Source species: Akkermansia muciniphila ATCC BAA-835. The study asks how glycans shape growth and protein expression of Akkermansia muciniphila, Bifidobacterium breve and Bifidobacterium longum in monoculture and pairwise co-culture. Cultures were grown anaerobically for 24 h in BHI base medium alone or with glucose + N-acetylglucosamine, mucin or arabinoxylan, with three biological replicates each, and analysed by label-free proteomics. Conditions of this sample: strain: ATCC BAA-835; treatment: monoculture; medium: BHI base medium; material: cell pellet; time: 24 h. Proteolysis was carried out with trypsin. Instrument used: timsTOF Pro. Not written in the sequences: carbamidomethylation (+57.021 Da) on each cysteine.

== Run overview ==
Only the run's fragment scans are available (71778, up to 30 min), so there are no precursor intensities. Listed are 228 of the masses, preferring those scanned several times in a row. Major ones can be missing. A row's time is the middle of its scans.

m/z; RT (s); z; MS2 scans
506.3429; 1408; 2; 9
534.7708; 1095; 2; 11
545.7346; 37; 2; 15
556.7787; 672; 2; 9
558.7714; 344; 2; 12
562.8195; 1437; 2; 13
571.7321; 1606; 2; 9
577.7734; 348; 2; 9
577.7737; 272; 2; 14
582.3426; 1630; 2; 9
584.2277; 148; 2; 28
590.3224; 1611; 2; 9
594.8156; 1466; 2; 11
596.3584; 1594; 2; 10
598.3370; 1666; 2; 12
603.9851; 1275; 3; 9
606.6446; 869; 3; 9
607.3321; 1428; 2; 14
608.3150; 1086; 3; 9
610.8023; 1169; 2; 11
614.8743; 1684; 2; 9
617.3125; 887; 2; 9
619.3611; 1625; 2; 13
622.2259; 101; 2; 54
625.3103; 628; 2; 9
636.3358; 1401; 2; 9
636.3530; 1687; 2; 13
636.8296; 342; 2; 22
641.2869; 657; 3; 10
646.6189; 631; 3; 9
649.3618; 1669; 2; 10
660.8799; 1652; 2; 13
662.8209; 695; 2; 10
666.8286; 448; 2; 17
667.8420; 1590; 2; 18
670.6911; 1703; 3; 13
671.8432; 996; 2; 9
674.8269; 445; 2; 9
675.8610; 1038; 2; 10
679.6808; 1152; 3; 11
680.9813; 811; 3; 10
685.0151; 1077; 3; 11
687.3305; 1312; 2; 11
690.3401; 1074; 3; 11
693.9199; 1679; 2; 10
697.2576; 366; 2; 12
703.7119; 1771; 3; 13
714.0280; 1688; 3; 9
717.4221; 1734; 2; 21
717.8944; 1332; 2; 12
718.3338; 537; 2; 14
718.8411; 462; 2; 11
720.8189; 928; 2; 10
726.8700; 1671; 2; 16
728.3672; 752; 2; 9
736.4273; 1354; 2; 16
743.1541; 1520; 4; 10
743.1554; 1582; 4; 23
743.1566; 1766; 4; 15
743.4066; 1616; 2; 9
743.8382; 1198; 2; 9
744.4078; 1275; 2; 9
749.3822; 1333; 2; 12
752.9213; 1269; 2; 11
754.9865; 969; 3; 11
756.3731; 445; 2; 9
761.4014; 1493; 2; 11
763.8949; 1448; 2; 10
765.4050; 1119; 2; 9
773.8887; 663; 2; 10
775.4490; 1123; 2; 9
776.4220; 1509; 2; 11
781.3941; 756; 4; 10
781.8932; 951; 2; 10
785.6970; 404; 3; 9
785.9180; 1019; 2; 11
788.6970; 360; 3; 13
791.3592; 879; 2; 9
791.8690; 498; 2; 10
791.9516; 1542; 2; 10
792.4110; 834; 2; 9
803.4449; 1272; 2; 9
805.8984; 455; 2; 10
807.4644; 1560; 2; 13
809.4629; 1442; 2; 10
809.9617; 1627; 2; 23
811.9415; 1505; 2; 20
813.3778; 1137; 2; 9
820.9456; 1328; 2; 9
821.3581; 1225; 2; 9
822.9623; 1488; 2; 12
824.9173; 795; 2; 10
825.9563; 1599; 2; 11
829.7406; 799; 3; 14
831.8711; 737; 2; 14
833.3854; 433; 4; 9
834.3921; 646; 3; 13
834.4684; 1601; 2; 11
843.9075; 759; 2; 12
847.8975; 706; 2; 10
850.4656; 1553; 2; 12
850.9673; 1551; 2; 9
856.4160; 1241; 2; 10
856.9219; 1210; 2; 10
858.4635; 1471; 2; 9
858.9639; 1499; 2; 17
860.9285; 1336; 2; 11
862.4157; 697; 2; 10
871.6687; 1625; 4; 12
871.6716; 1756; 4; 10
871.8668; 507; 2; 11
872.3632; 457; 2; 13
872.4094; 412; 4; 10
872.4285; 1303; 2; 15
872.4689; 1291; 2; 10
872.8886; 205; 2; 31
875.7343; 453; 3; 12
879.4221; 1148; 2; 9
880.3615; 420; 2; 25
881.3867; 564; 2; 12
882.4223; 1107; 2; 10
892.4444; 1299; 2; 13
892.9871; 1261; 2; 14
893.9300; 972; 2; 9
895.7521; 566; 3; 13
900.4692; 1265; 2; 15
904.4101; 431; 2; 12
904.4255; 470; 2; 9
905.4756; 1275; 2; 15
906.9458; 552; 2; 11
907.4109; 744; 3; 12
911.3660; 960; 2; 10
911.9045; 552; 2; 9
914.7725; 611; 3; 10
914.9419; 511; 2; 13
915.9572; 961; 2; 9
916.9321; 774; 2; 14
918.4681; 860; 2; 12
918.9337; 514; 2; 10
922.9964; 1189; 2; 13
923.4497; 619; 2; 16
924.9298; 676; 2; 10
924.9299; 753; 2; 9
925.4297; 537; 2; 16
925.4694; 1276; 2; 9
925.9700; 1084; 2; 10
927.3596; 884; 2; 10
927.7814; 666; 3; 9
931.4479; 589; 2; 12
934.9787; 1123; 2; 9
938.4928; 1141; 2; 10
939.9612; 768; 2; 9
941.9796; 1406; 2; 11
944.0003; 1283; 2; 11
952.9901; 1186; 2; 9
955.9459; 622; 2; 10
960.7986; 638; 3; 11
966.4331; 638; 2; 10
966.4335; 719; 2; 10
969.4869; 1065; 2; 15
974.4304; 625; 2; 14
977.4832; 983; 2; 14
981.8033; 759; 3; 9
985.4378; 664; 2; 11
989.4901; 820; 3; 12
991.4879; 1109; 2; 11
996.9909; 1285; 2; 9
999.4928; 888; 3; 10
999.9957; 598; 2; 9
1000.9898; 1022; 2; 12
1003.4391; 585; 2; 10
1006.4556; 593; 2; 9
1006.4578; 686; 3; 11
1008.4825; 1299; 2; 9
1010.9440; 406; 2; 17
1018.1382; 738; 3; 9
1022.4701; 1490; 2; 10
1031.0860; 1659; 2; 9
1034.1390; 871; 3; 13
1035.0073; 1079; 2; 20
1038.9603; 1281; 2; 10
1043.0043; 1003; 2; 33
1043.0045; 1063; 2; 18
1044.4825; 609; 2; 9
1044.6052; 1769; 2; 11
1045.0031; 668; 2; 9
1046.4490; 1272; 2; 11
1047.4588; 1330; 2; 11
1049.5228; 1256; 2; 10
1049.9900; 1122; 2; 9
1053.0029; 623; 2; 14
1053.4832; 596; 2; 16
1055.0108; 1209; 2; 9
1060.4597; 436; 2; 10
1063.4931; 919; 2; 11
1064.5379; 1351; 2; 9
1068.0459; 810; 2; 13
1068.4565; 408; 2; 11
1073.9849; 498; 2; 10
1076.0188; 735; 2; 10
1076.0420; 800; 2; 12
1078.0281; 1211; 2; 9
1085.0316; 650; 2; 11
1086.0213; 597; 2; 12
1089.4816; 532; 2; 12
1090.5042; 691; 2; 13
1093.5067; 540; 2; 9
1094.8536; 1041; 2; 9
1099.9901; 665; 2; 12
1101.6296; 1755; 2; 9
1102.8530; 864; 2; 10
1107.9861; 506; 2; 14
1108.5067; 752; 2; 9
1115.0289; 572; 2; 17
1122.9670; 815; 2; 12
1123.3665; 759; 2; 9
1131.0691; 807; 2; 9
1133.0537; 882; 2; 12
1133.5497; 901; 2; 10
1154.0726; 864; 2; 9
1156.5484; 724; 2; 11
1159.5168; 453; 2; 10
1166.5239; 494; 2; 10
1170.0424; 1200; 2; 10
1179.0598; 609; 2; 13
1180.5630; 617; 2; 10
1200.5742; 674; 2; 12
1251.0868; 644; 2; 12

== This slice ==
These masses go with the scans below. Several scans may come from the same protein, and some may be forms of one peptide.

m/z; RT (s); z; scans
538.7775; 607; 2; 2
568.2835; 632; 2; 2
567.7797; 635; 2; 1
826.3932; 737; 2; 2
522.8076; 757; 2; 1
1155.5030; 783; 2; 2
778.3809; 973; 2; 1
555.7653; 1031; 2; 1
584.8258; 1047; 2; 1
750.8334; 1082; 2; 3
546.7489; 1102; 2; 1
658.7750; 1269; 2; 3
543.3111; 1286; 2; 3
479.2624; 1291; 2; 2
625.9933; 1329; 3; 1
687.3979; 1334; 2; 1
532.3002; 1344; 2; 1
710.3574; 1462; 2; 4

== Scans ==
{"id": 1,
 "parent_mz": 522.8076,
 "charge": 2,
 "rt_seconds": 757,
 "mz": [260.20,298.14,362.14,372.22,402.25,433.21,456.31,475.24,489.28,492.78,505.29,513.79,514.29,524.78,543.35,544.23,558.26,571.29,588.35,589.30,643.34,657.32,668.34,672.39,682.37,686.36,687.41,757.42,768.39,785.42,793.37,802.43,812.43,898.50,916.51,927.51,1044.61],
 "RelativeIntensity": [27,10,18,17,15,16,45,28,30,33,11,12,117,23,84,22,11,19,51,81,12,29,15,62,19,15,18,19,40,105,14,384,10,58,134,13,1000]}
Interpreted peaks: 260.20 [y2] | 456.31 [y4] | 543.35 [y5] | 672.39 [y6] | 916.51 [y8] | 589.30 [b5] | 686.36 [b6] | 785.42 [b7] | 898.50 [b8] | 571.29 [b5-H2O] | 668.34 [b6-H2O] | 768.39 [b7-NH3] | 757.42 [a7] | 514.29 [prec-NH3 2+] | 1044.61 [prec]
Matches:
- KLMESPVLK (confidence 0.99)
Protein: Glycosyl hydrolase family 98 putative carbohydrate binding module (Amuc_1438, B2UKY7)

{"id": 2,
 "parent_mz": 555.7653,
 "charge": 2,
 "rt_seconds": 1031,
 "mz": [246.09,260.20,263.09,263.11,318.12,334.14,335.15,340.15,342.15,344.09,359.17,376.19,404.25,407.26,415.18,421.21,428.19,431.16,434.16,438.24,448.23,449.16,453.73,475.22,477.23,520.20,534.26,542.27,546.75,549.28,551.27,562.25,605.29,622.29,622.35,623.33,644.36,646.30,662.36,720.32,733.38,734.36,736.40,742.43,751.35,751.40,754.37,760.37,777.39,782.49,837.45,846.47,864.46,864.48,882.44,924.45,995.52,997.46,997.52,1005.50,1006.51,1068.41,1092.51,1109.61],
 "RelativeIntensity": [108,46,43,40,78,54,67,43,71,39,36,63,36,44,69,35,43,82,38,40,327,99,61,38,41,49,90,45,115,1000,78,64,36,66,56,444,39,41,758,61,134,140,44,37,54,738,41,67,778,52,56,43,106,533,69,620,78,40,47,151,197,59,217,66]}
Interpreted peaks: 335.15 [y2] | 448.23 [y3] | 549.28 [y4] | 662.36 [y5] | 777.39 [y6] | 924.45 [y7] | 334.14 [b3] | 449.16 [b4] | 562.25 [b5] | 318.12 [y2-NH3] | 644.36 [y5-H2O] | 760.37 [y6-NH3] | 453.73 [y7-H2O 2+] | 431.16 [b4-H2O] | 534.26 [a5] | 546.75 [prec-H2O 2+] | 477.23 [int. FDLT]
Matches:
- GEFDLTICR (confidence 0.99)
Protein: Glycosyl hydrolase family 98 putative carbohydrate binding module (Amuc_1438, B2UKY7)

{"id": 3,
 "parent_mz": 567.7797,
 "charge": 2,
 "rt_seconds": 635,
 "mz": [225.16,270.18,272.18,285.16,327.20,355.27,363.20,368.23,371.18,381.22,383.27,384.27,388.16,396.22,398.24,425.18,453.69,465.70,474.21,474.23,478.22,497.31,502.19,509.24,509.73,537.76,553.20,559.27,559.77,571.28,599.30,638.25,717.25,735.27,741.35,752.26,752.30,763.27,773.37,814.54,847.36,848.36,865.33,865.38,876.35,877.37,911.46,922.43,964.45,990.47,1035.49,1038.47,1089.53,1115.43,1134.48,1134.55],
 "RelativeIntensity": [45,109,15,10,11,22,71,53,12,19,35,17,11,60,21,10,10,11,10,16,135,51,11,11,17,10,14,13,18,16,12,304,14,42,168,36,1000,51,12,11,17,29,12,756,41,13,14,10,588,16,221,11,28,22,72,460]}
Interpreted peaks: 363.20 [y3] | 478.22 [y4] | 638.25 [y5] | 752.30 [y6] | 865.38 [y7] | 964.45 [y8] | 1035.49 [y9] | 270.18 [b3] | 497.31 [b5] | 735.27 [y6-NH3] | 848.36 [y7-NH3] | 474.21 [y8-NH3 2+] | 509.24 [y9-H2O 2+] | 509.73 [y9-NH3 2+] | 1134.55 [prec] | 327.20 [int. VLN] | 388.16 [int. LNC] | 398.24 [int. AVLN]
Matches:
- VAVLNCDSTR (confidence 0.99)
Protein: Glycosyl hydrolase family 98 putative carbohydrate binding module (Amuc_1438, B2UKY7)

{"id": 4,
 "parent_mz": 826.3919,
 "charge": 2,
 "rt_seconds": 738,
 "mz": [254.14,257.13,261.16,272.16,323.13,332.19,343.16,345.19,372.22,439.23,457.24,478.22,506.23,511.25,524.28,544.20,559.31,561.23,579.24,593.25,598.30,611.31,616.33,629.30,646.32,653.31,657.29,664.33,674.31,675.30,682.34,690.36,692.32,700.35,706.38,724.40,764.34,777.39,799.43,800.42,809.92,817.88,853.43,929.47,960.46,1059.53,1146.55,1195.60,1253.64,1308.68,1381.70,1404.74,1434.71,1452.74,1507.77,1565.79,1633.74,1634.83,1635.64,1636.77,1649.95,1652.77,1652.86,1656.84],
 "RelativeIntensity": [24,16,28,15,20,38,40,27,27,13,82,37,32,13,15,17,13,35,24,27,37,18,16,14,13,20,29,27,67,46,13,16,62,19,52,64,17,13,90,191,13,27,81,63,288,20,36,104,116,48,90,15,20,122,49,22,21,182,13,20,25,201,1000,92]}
Interpreted peaks: 332.19 [y3] | 764.34 [y7] | 960.46 [y9] | 1059.53 [y10] | 1146.55 [y11] | 343.16 [b3] | 506.23 [b4] | 593.25 [b5] | 692.32 [b6] | 646.32 [y12-H2O 2+] | 674.31 [b6-H2O] | 675.30 [b6-NH3] | 478.22 [a4] | 664.33 [a6] | 817.88 [prec-NH3 2+]
Matches:
- IDNYSVPVDSTEGQK (confidence 0.90)
Protein: Adenine DNA glycosylase (Amuc_1972, B2UNR9)

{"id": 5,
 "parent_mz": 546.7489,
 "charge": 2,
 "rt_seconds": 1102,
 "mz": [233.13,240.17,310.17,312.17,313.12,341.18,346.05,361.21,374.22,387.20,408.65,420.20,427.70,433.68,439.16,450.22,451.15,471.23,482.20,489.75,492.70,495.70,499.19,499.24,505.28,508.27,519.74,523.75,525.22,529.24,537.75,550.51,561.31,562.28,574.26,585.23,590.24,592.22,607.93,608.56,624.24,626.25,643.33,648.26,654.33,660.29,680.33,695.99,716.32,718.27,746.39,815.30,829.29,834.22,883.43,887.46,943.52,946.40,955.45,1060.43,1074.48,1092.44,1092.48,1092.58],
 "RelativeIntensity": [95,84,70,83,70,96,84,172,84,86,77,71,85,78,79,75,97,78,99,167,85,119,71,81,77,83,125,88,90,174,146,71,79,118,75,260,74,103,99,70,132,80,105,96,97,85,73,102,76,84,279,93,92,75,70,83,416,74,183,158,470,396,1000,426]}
Interpreted peaks: none made
Matches: unknown

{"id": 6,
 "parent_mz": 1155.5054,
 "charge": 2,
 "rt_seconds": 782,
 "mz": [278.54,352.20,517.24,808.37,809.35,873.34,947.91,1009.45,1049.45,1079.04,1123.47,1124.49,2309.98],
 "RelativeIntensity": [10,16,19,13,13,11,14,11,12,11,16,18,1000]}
Interpreted peaks: none made
Matches: no confident match

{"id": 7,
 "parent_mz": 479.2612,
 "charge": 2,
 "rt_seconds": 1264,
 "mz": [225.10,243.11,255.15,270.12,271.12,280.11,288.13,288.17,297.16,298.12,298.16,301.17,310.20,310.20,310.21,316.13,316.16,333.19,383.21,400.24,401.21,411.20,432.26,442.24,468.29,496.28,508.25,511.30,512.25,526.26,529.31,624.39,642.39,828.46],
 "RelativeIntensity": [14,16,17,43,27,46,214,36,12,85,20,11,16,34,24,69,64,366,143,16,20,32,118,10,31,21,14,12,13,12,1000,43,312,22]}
Interpreted peaks: 333.19 [y2] | 432.26 [y3] | 529.31 [y4] | 642.39 [y5] | 828.46 [y6] | 316.13 [b2] | 526.26 [b4] | 316.16 [y2-NH3] | 511.30 [y4-H2O] | 298.12 [b2-H2O] | 411.20 [b3-H2O] | 508.25 [b4-H2O] | 288.13 [a2] | 401.21 [a3] | 310.21 [int. LPV] | 383.21 [int. PVW]
Matches:
- EWLPVWK (confidence 0.99)
Protein: Glycosyl hydrolase family 98 putative carbohydrate binding module (Amuc_1438, B2UKY7)

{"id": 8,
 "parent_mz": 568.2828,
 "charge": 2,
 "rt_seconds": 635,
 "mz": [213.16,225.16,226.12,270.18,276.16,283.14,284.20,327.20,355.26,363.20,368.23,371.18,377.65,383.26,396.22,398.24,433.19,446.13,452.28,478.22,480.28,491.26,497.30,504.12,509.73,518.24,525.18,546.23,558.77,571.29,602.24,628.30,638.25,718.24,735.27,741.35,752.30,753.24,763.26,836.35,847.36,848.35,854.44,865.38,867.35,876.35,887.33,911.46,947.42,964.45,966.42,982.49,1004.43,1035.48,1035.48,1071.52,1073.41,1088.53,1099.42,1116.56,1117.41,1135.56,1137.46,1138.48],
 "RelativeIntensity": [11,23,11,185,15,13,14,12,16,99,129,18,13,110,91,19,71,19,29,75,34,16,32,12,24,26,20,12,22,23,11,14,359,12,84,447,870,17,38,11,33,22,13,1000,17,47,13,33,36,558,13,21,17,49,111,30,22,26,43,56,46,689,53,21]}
Interpreted peaks: 276.16 [y2] | 363.20 [y3] | 478.22 [y4] | 638.25 [y5] | 752.30 [y6] | 865.38 [y7] | 433.19 [y7 2+] | 964.45 [y8] | 1035.48 [y9] | 518.24 [y9 2+] | 270.18 [b3] | 383.26 [b4] | 497.30 [b5] | 735.27 [y6-NH3] | 847.36 [y7-H2O] | 848.35 [y7-NH3] | 947.42 [y8-NH3] | 509.73 [y9-NH3 2+] | 480.28 [b5-NH3] | 558.77 [prec-H2O 2+] | 213.16 [int. VL] | 284.20 [int. AVL] | 327.20 [int. VLN] | 398.24 [int. AVLN]
Matches:
- VAVLNCDSTR isolated at M+1 (confidence 0.99)
Protein: Glycosyl hydrolase family 98 putative carbohydrate binding module (Amuc_1438, B2UKY7)

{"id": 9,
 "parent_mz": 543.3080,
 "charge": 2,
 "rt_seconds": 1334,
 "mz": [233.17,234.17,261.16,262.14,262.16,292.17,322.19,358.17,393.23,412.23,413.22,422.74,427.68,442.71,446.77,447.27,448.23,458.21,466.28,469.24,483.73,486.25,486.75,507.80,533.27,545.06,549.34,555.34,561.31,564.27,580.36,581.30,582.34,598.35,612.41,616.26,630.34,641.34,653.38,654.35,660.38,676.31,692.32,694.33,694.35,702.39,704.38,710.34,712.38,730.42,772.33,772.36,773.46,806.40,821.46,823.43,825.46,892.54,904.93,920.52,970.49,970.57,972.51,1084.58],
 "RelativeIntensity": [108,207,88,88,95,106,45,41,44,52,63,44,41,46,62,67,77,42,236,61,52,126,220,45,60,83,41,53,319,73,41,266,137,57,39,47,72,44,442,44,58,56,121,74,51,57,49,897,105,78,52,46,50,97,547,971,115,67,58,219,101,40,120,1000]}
Interpreted peaks: 641.34 [y6] | 712.38 [y7] | 825.46 [y8] | 261.16 [b2] | 582.34 [b5] | 653.38 [b6] | 821.46 [b8] | 920.52 [b9] | 233.17 [a2] | 892.54 [a9] | 322.19 [int. LAH] | 393.23 [int. LAHA]
Matches:
- FILAHAPAVF (confidence 0.99)
Protein: Glycosyl hydrolase family 98 putative carbohydrate binding module (Amuc_1438, B2UKY7)

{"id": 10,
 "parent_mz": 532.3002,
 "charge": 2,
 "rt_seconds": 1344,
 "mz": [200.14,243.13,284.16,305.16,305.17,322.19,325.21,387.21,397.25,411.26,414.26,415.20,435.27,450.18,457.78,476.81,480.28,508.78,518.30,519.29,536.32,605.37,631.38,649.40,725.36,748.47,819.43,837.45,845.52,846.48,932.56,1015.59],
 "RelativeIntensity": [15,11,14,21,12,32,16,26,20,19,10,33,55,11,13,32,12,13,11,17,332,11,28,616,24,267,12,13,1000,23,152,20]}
Interpreted peaks: 322.19 [y2] | 435.27 [y3] | 536.32 [y4] | 649.40 [y5] | 748.47 [y6] | 845.52 [y7] | 932.56 [y8] | 415.20 [b4] | 305.16 [y2-NH3] | 519.29 [y4-NH3] | 387.21 [a4] | 284.16 [int. SPV] | 397.25 [int. SPVL] | 411.26 [int. PVLT]
Matches:
- MSPVLTIFR (confidence 0.99)
Protein: ABC transporter permease (Amuc_0004, B2UL62)

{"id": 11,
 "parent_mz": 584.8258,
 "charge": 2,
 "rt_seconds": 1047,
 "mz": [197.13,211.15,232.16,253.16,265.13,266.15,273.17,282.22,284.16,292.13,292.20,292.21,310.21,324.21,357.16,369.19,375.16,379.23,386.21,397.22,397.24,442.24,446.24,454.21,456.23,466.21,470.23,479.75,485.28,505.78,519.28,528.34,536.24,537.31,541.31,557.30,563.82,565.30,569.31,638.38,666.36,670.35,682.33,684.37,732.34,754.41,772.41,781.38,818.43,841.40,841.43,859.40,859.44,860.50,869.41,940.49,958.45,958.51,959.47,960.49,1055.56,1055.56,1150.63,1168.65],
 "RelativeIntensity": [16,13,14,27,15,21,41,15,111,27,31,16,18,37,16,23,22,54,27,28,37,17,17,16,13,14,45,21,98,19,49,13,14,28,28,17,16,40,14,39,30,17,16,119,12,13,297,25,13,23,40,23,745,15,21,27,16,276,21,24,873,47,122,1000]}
Interpreted peaks: 386.21 [y3] | 485.28 [y4] | 772.41 [y6] | 859.44 [y7] | 958.51 [y8] | 479.75 [y8 2+] | 1055.56 [y9] | 310.21 [b3] | 397.24 [b4] | 684.37 [b6] | 369.19 [y3-NH3] | 569.31 [y5-NH3] | 754.41 [y6-H2O] | 841.43 [y7-H2O] | 940.49 [y8-H2O] | 519.28 [y9-H2O 2+] | 292.20 [b3-H2O] | 379.23 [b4-H2O] | 565.30 [b5-H2O] | 666.36 [b6-H2O] | 282.22 [a3] | 1168.65 [prec] | 197.13 [int. PV] | 375.16 [int. SWT] | 470.23 [int. PVSW] | 670.35 [int. PVSWTV]
Matches:
- LPVSWTVNPR (confidence 0.99)
Protein: Glycosyl hydrolase family 98 putative carbohydrate binding module (Amuc_1438, B2UKY7)

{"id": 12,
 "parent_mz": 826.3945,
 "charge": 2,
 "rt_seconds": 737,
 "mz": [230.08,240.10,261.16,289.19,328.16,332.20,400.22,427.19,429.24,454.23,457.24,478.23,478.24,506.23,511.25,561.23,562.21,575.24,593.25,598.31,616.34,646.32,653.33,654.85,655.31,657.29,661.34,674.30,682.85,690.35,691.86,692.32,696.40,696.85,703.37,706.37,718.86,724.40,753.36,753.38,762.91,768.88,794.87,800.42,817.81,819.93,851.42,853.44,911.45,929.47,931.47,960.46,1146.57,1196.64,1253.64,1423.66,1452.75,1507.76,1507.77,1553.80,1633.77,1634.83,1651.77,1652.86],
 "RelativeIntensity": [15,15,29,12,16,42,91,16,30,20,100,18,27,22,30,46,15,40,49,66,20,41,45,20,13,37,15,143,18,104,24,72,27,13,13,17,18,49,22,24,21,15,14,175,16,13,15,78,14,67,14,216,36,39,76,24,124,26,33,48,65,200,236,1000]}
The same precursor as scan 4 and at about the same time. Shared peaks include scan 4's b4, b5, b6, y3, y9 and y11.
Interpreted peaks: 332.20 [y3] | 960.46 [y9] | 1146.57 [y11] | 655.31 [y12 2+] | 1423.66 [y13] | 506.23 [b4] | 593.25 [b5] | 692.32 [b6] | 646.32 [y12-H2O 2+] | 575.24 [b5-H2O] | 478.23 [a4] | 1651.77 [prec]
Matches:
- IDNYSVPVDSTEGQK (confidence 0.90)
Protein: Adenine DNA glycosylase (Amuc_1972, B2UNR9)

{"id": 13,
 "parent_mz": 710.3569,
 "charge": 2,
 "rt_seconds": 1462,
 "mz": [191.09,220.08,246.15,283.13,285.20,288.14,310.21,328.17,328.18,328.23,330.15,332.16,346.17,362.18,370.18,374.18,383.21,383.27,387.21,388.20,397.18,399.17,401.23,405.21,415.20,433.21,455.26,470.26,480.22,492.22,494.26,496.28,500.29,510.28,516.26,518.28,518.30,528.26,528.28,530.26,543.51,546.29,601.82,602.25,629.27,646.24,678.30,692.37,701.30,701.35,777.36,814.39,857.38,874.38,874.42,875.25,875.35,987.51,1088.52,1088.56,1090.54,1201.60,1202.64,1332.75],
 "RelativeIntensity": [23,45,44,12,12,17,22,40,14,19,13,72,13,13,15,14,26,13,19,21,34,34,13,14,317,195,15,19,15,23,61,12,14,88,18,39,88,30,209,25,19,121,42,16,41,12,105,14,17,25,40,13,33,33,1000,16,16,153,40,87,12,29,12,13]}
Interpreted peaks: 246.15 [y2] | 492.22 [y4] | 678.30 [y5] | 777.36 [y6] | 874.42 [y7] | 987.51 [y8] | 494.26 [y8 2+] | 1088.56 [y9] | 332.16 [b3] | 433.21 [b4] | 546.29 [b5] | 415.20 [b4-H2O] | 528.28 [b5-H2O] | 191.09 [a2] | 405.21 [a4] | 518.30 [a5] | 701.35 [prec-H2O 2+] | 310.21 [int. LPV] | 383.21 [int. PVW] | 629.27 [int. PVWMD]
Matches:
- SMITLPVWMDAR (confidence 0.99)
Protein: Glycosyl hydrolase family 98 putative carbohydrate binding module (Amuc_1438, B2UKY7)

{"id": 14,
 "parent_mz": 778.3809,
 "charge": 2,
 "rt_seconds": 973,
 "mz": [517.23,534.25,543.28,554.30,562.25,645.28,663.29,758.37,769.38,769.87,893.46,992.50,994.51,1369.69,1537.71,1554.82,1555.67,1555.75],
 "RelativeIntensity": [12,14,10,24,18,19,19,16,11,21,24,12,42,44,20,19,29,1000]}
Compared with scan 2, this peptide measures about 445.23 Da heavier. Shared peaks include scan 2's b5. Shifted by that mass: that scan's y3 to 893.46 (y7 here), y4 to 994.51 (y8 here), y7 to 1369.69 (y11 here).
Interpreted peaks: 893.46 [y7] | 994.51 [y8] | 554.30 [y9 2+] | 1369.69 [y11] | 562.25 [b5] | 663.29 [b6] | 645.28 [b6-H2O] | 758.37 [b7-H2O] | 534.25 [a5] | 769.87 [prec-NH3 2+] | 1555.75 [prec]
Matches:
- GEFDLTICRPGYK (confidence 0.90)
Protein: Glycosyl hydrolase family 98 putative carbohydrate binding module (Amuc_1438, B2UKY7)

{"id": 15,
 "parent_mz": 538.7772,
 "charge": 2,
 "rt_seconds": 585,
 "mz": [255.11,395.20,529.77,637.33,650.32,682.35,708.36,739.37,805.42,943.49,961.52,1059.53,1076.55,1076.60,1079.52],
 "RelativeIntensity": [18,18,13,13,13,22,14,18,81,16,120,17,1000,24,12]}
Interpreted peaks: 395.20 [y3] | 637.33 [y5] | 708.36 [y6] | 805.42 [y7] | 961.52 [y8] | 682.35 [b6] | 739.37 [b7] | 255.11 [b2-NH3] | 529.77 [prec-H2O 2+] | 1076.55 [prec]
Matches:
- DRPALEGYR (confidence 0.99)
Protein: Glycosyl hydrolase family 98 putative carbohydrate binding module (Amuc_1438, B2UKY7)

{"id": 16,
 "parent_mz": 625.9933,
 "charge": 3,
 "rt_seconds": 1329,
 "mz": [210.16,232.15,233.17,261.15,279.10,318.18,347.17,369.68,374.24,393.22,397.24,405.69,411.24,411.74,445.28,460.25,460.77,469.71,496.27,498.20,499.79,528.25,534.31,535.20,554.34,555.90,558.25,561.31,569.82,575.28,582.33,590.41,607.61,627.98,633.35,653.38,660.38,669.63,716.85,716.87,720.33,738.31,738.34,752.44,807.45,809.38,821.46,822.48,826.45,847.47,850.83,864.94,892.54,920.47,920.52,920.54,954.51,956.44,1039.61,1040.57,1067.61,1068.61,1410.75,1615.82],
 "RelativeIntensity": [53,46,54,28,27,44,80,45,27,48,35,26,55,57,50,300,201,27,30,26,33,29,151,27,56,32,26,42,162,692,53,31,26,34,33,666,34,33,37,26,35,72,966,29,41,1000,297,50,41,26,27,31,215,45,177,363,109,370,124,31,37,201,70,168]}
Relative to scan 9, the neutral mass is about 790.36 Da heavier. The peaks in common include that scan's b5, b6, b8 and b9. Moved by the same mass: scan 9's y8 to 1615.82 (y15 here).
Interpreted peaks: 347.17 [y3] | 460.25 [y4] | 575.28 [y5] | 738.34 [y6] | 369.68 [y6 2+] | 809.38 [y7] | 956.44 [y8] | 528.25 [y9 2+] | 1615.82 [y15] | 864.94 [y16 2+] | 374.24 [b3] | 445.28 [b4] | 582.33 [b5] | 653.38 [b6] | 821.46 [b8] | 411.24 [b8 2+] | 920.54 [b9] | 460.77 [b9 2+] | 1067.61 [b10] | 534.31 [b10 2+] | 569.82 [b11 2+] | 558.25 [y5-NH3] | 720.33 [y6-H2O] | 469.71 [y8-H2O 2+] | 233.17 [a2] | 554.34 [a5] | 892.54 [a9] | 1039.61 [a10] | 279.10 [int. YD] | 318.18 [int. AVF] | 393.22 [int. LAHA]
Matches:
- FILAHAPAVFAYDLDGR (confidence 0.99)
Protein: Glycosyl hydrolase family 98 putative carbohydrate binding module (Amuc_1438, B2UKY7)

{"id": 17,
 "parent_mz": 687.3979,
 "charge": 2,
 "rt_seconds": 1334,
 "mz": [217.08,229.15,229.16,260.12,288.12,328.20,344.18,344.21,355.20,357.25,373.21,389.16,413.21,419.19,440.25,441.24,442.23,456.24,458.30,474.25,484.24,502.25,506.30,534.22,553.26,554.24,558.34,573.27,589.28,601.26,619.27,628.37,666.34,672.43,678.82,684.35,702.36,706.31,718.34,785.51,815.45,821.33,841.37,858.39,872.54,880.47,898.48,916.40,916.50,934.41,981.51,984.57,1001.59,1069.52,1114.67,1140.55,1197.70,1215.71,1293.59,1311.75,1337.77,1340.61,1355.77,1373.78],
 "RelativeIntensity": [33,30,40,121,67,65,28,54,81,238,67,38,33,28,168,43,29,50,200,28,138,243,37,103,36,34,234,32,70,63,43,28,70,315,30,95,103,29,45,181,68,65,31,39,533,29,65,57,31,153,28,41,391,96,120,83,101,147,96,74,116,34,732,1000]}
Interpreted peaks: 357.25 [y3] | 458.30 [y4] | 672.43 [y6] | 785.51 [y7] | 872.54 [y8] | 1001.59 [y9] | 1114.67 [y10] | 1215.71 [y11] | 260.12 [b3] | 373.21 [b4] | 502.25 [b5] | 589.28 [b6] | 702.36 [b7] | 815.45 [b8] | 916.50 [b9] | 328.20 [y6-NH3 2+] | 1197.70 [y11-H2O] | 355.20 [b4-H2O] | 484.24 [b5-H2O] | 684.35 [b7-H2O] | 898.48 [b9-H2O] | 1373.78 [prec] | 344.18 [int. TLE]
Matches:
- TGTLESLLTTPIK (confidence 0.99)
Protein: ABC transporter permease (Amuc_0004, B2UL62)

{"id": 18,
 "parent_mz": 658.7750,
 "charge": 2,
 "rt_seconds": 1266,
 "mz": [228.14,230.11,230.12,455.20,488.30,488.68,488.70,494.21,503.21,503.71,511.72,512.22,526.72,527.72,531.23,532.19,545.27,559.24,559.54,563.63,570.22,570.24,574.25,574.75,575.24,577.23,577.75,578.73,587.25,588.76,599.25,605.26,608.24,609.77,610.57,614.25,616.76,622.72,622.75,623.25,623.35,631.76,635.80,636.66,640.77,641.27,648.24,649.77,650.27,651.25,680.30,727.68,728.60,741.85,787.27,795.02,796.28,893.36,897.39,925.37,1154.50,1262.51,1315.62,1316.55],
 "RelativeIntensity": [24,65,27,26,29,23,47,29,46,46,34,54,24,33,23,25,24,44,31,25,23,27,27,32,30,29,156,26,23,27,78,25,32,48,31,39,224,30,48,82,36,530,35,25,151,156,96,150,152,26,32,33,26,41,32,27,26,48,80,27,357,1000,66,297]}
Interpreted peaks: none made
Matches: unknown

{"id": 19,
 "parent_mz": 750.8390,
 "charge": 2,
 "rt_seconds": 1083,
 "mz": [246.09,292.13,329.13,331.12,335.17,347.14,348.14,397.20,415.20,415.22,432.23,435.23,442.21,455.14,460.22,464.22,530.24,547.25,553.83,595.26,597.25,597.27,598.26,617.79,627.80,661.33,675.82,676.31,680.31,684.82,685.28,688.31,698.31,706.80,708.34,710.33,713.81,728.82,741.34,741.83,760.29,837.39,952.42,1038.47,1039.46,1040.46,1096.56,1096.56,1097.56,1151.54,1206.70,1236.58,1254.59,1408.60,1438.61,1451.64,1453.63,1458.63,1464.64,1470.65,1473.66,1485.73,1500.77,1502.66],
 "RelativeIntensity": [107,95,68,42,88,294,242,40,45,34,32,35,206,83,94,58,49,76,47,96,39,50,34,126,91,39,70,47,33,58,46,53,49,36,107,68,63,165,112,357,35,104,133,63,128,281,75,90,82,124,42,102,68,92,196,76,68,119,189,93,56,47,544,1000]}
Interpreted peaks: none made
Matches: unknown

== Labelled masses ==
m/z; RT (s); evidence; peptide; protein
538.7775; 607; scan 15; DRPALEGYR; Glycosyl hydrolase family 98 putative carbohydrate binding module (B2UKY7)
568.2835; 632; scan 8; VAVLNCDSTR isolated at M+1; Glycosyl hydrolase family 98 putative carbohydrate binding module (B2UKY7)
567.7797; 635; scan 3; VAVLNCDSTR; Glycosyl hydrolase family 98 putative carbohydrate binding module (B2UKY7)
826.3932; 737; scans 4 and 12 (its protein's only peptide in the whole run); IDNYSVPVDSTEGQK; Adenine DNA glycosylase (B2UNR9) (rests on one peptide)
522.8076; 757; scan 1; KLMESPVLK; Glycosyl hydrolase family 98 putative carbohydrate binding module (B2UKY7)
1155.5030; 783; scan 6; not assigned; -
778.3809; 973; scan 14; GEFDLTICRPGYK; Glycosyl hydrolase family 98 putative carbohydrate binding module (B2UKY7)
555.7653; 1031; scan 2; GEFDLTICR; Glycosyl hydrolase family 98 putative carbohydrate binding module (B2UKY7)
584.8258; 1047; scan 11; LPVSWTVNPR; Glycosyl hydrolase family 98 putative carbohydrate binding module (B2UKY7)
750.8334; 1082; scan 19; not assigned; -
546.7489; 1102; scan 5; not assigned; -
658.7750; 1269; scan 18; not assigned; -
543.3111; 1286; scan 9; FILAHAPAVF; Glycosyl hydrolase family 98 putative carbohydrate binding module (B2UKY7)
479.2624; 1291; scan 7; EWLPVWK; Glycosyl hydrolase family 98 putative carbohydrate binding module (B2UKY7)
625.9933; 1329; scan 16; FILAHAPAVFAYDLDGR; Glycosyl hydrolase family 98 putative carbohydrate binding module (B2UKY7)
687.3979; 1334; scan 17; TGTLESLLTTPIK; ABC transporter permease (B2UL62)
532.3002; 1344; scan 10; MSPVLTIFR; ABC transporter permease (B2UL62)
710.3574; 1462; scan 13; SMITLPVWMDAR; Glycosyl hydrolase family 98 putative carbohydrate binding module (B2UKY7)

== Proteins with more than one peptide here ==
- Scans 1, 2, 3, 7, 8, 9, 11, 13, 14, 15 and 16: 10 peptides of Glycosyl hydrolase family 98 putative carbohydrate binding module (Amuc_1438, B2UKY7). These scans cover residues 51-60, 95-103, 385-397, 405-426, 473-479, 545-561 and 589-597 of its 639 residues.
- Scans 10 and 17: 2 peptides of ABC transporter permease (Amuc_0004, B2UL62). These scans cover residues 1-9 and 84-96 of its 260 residues.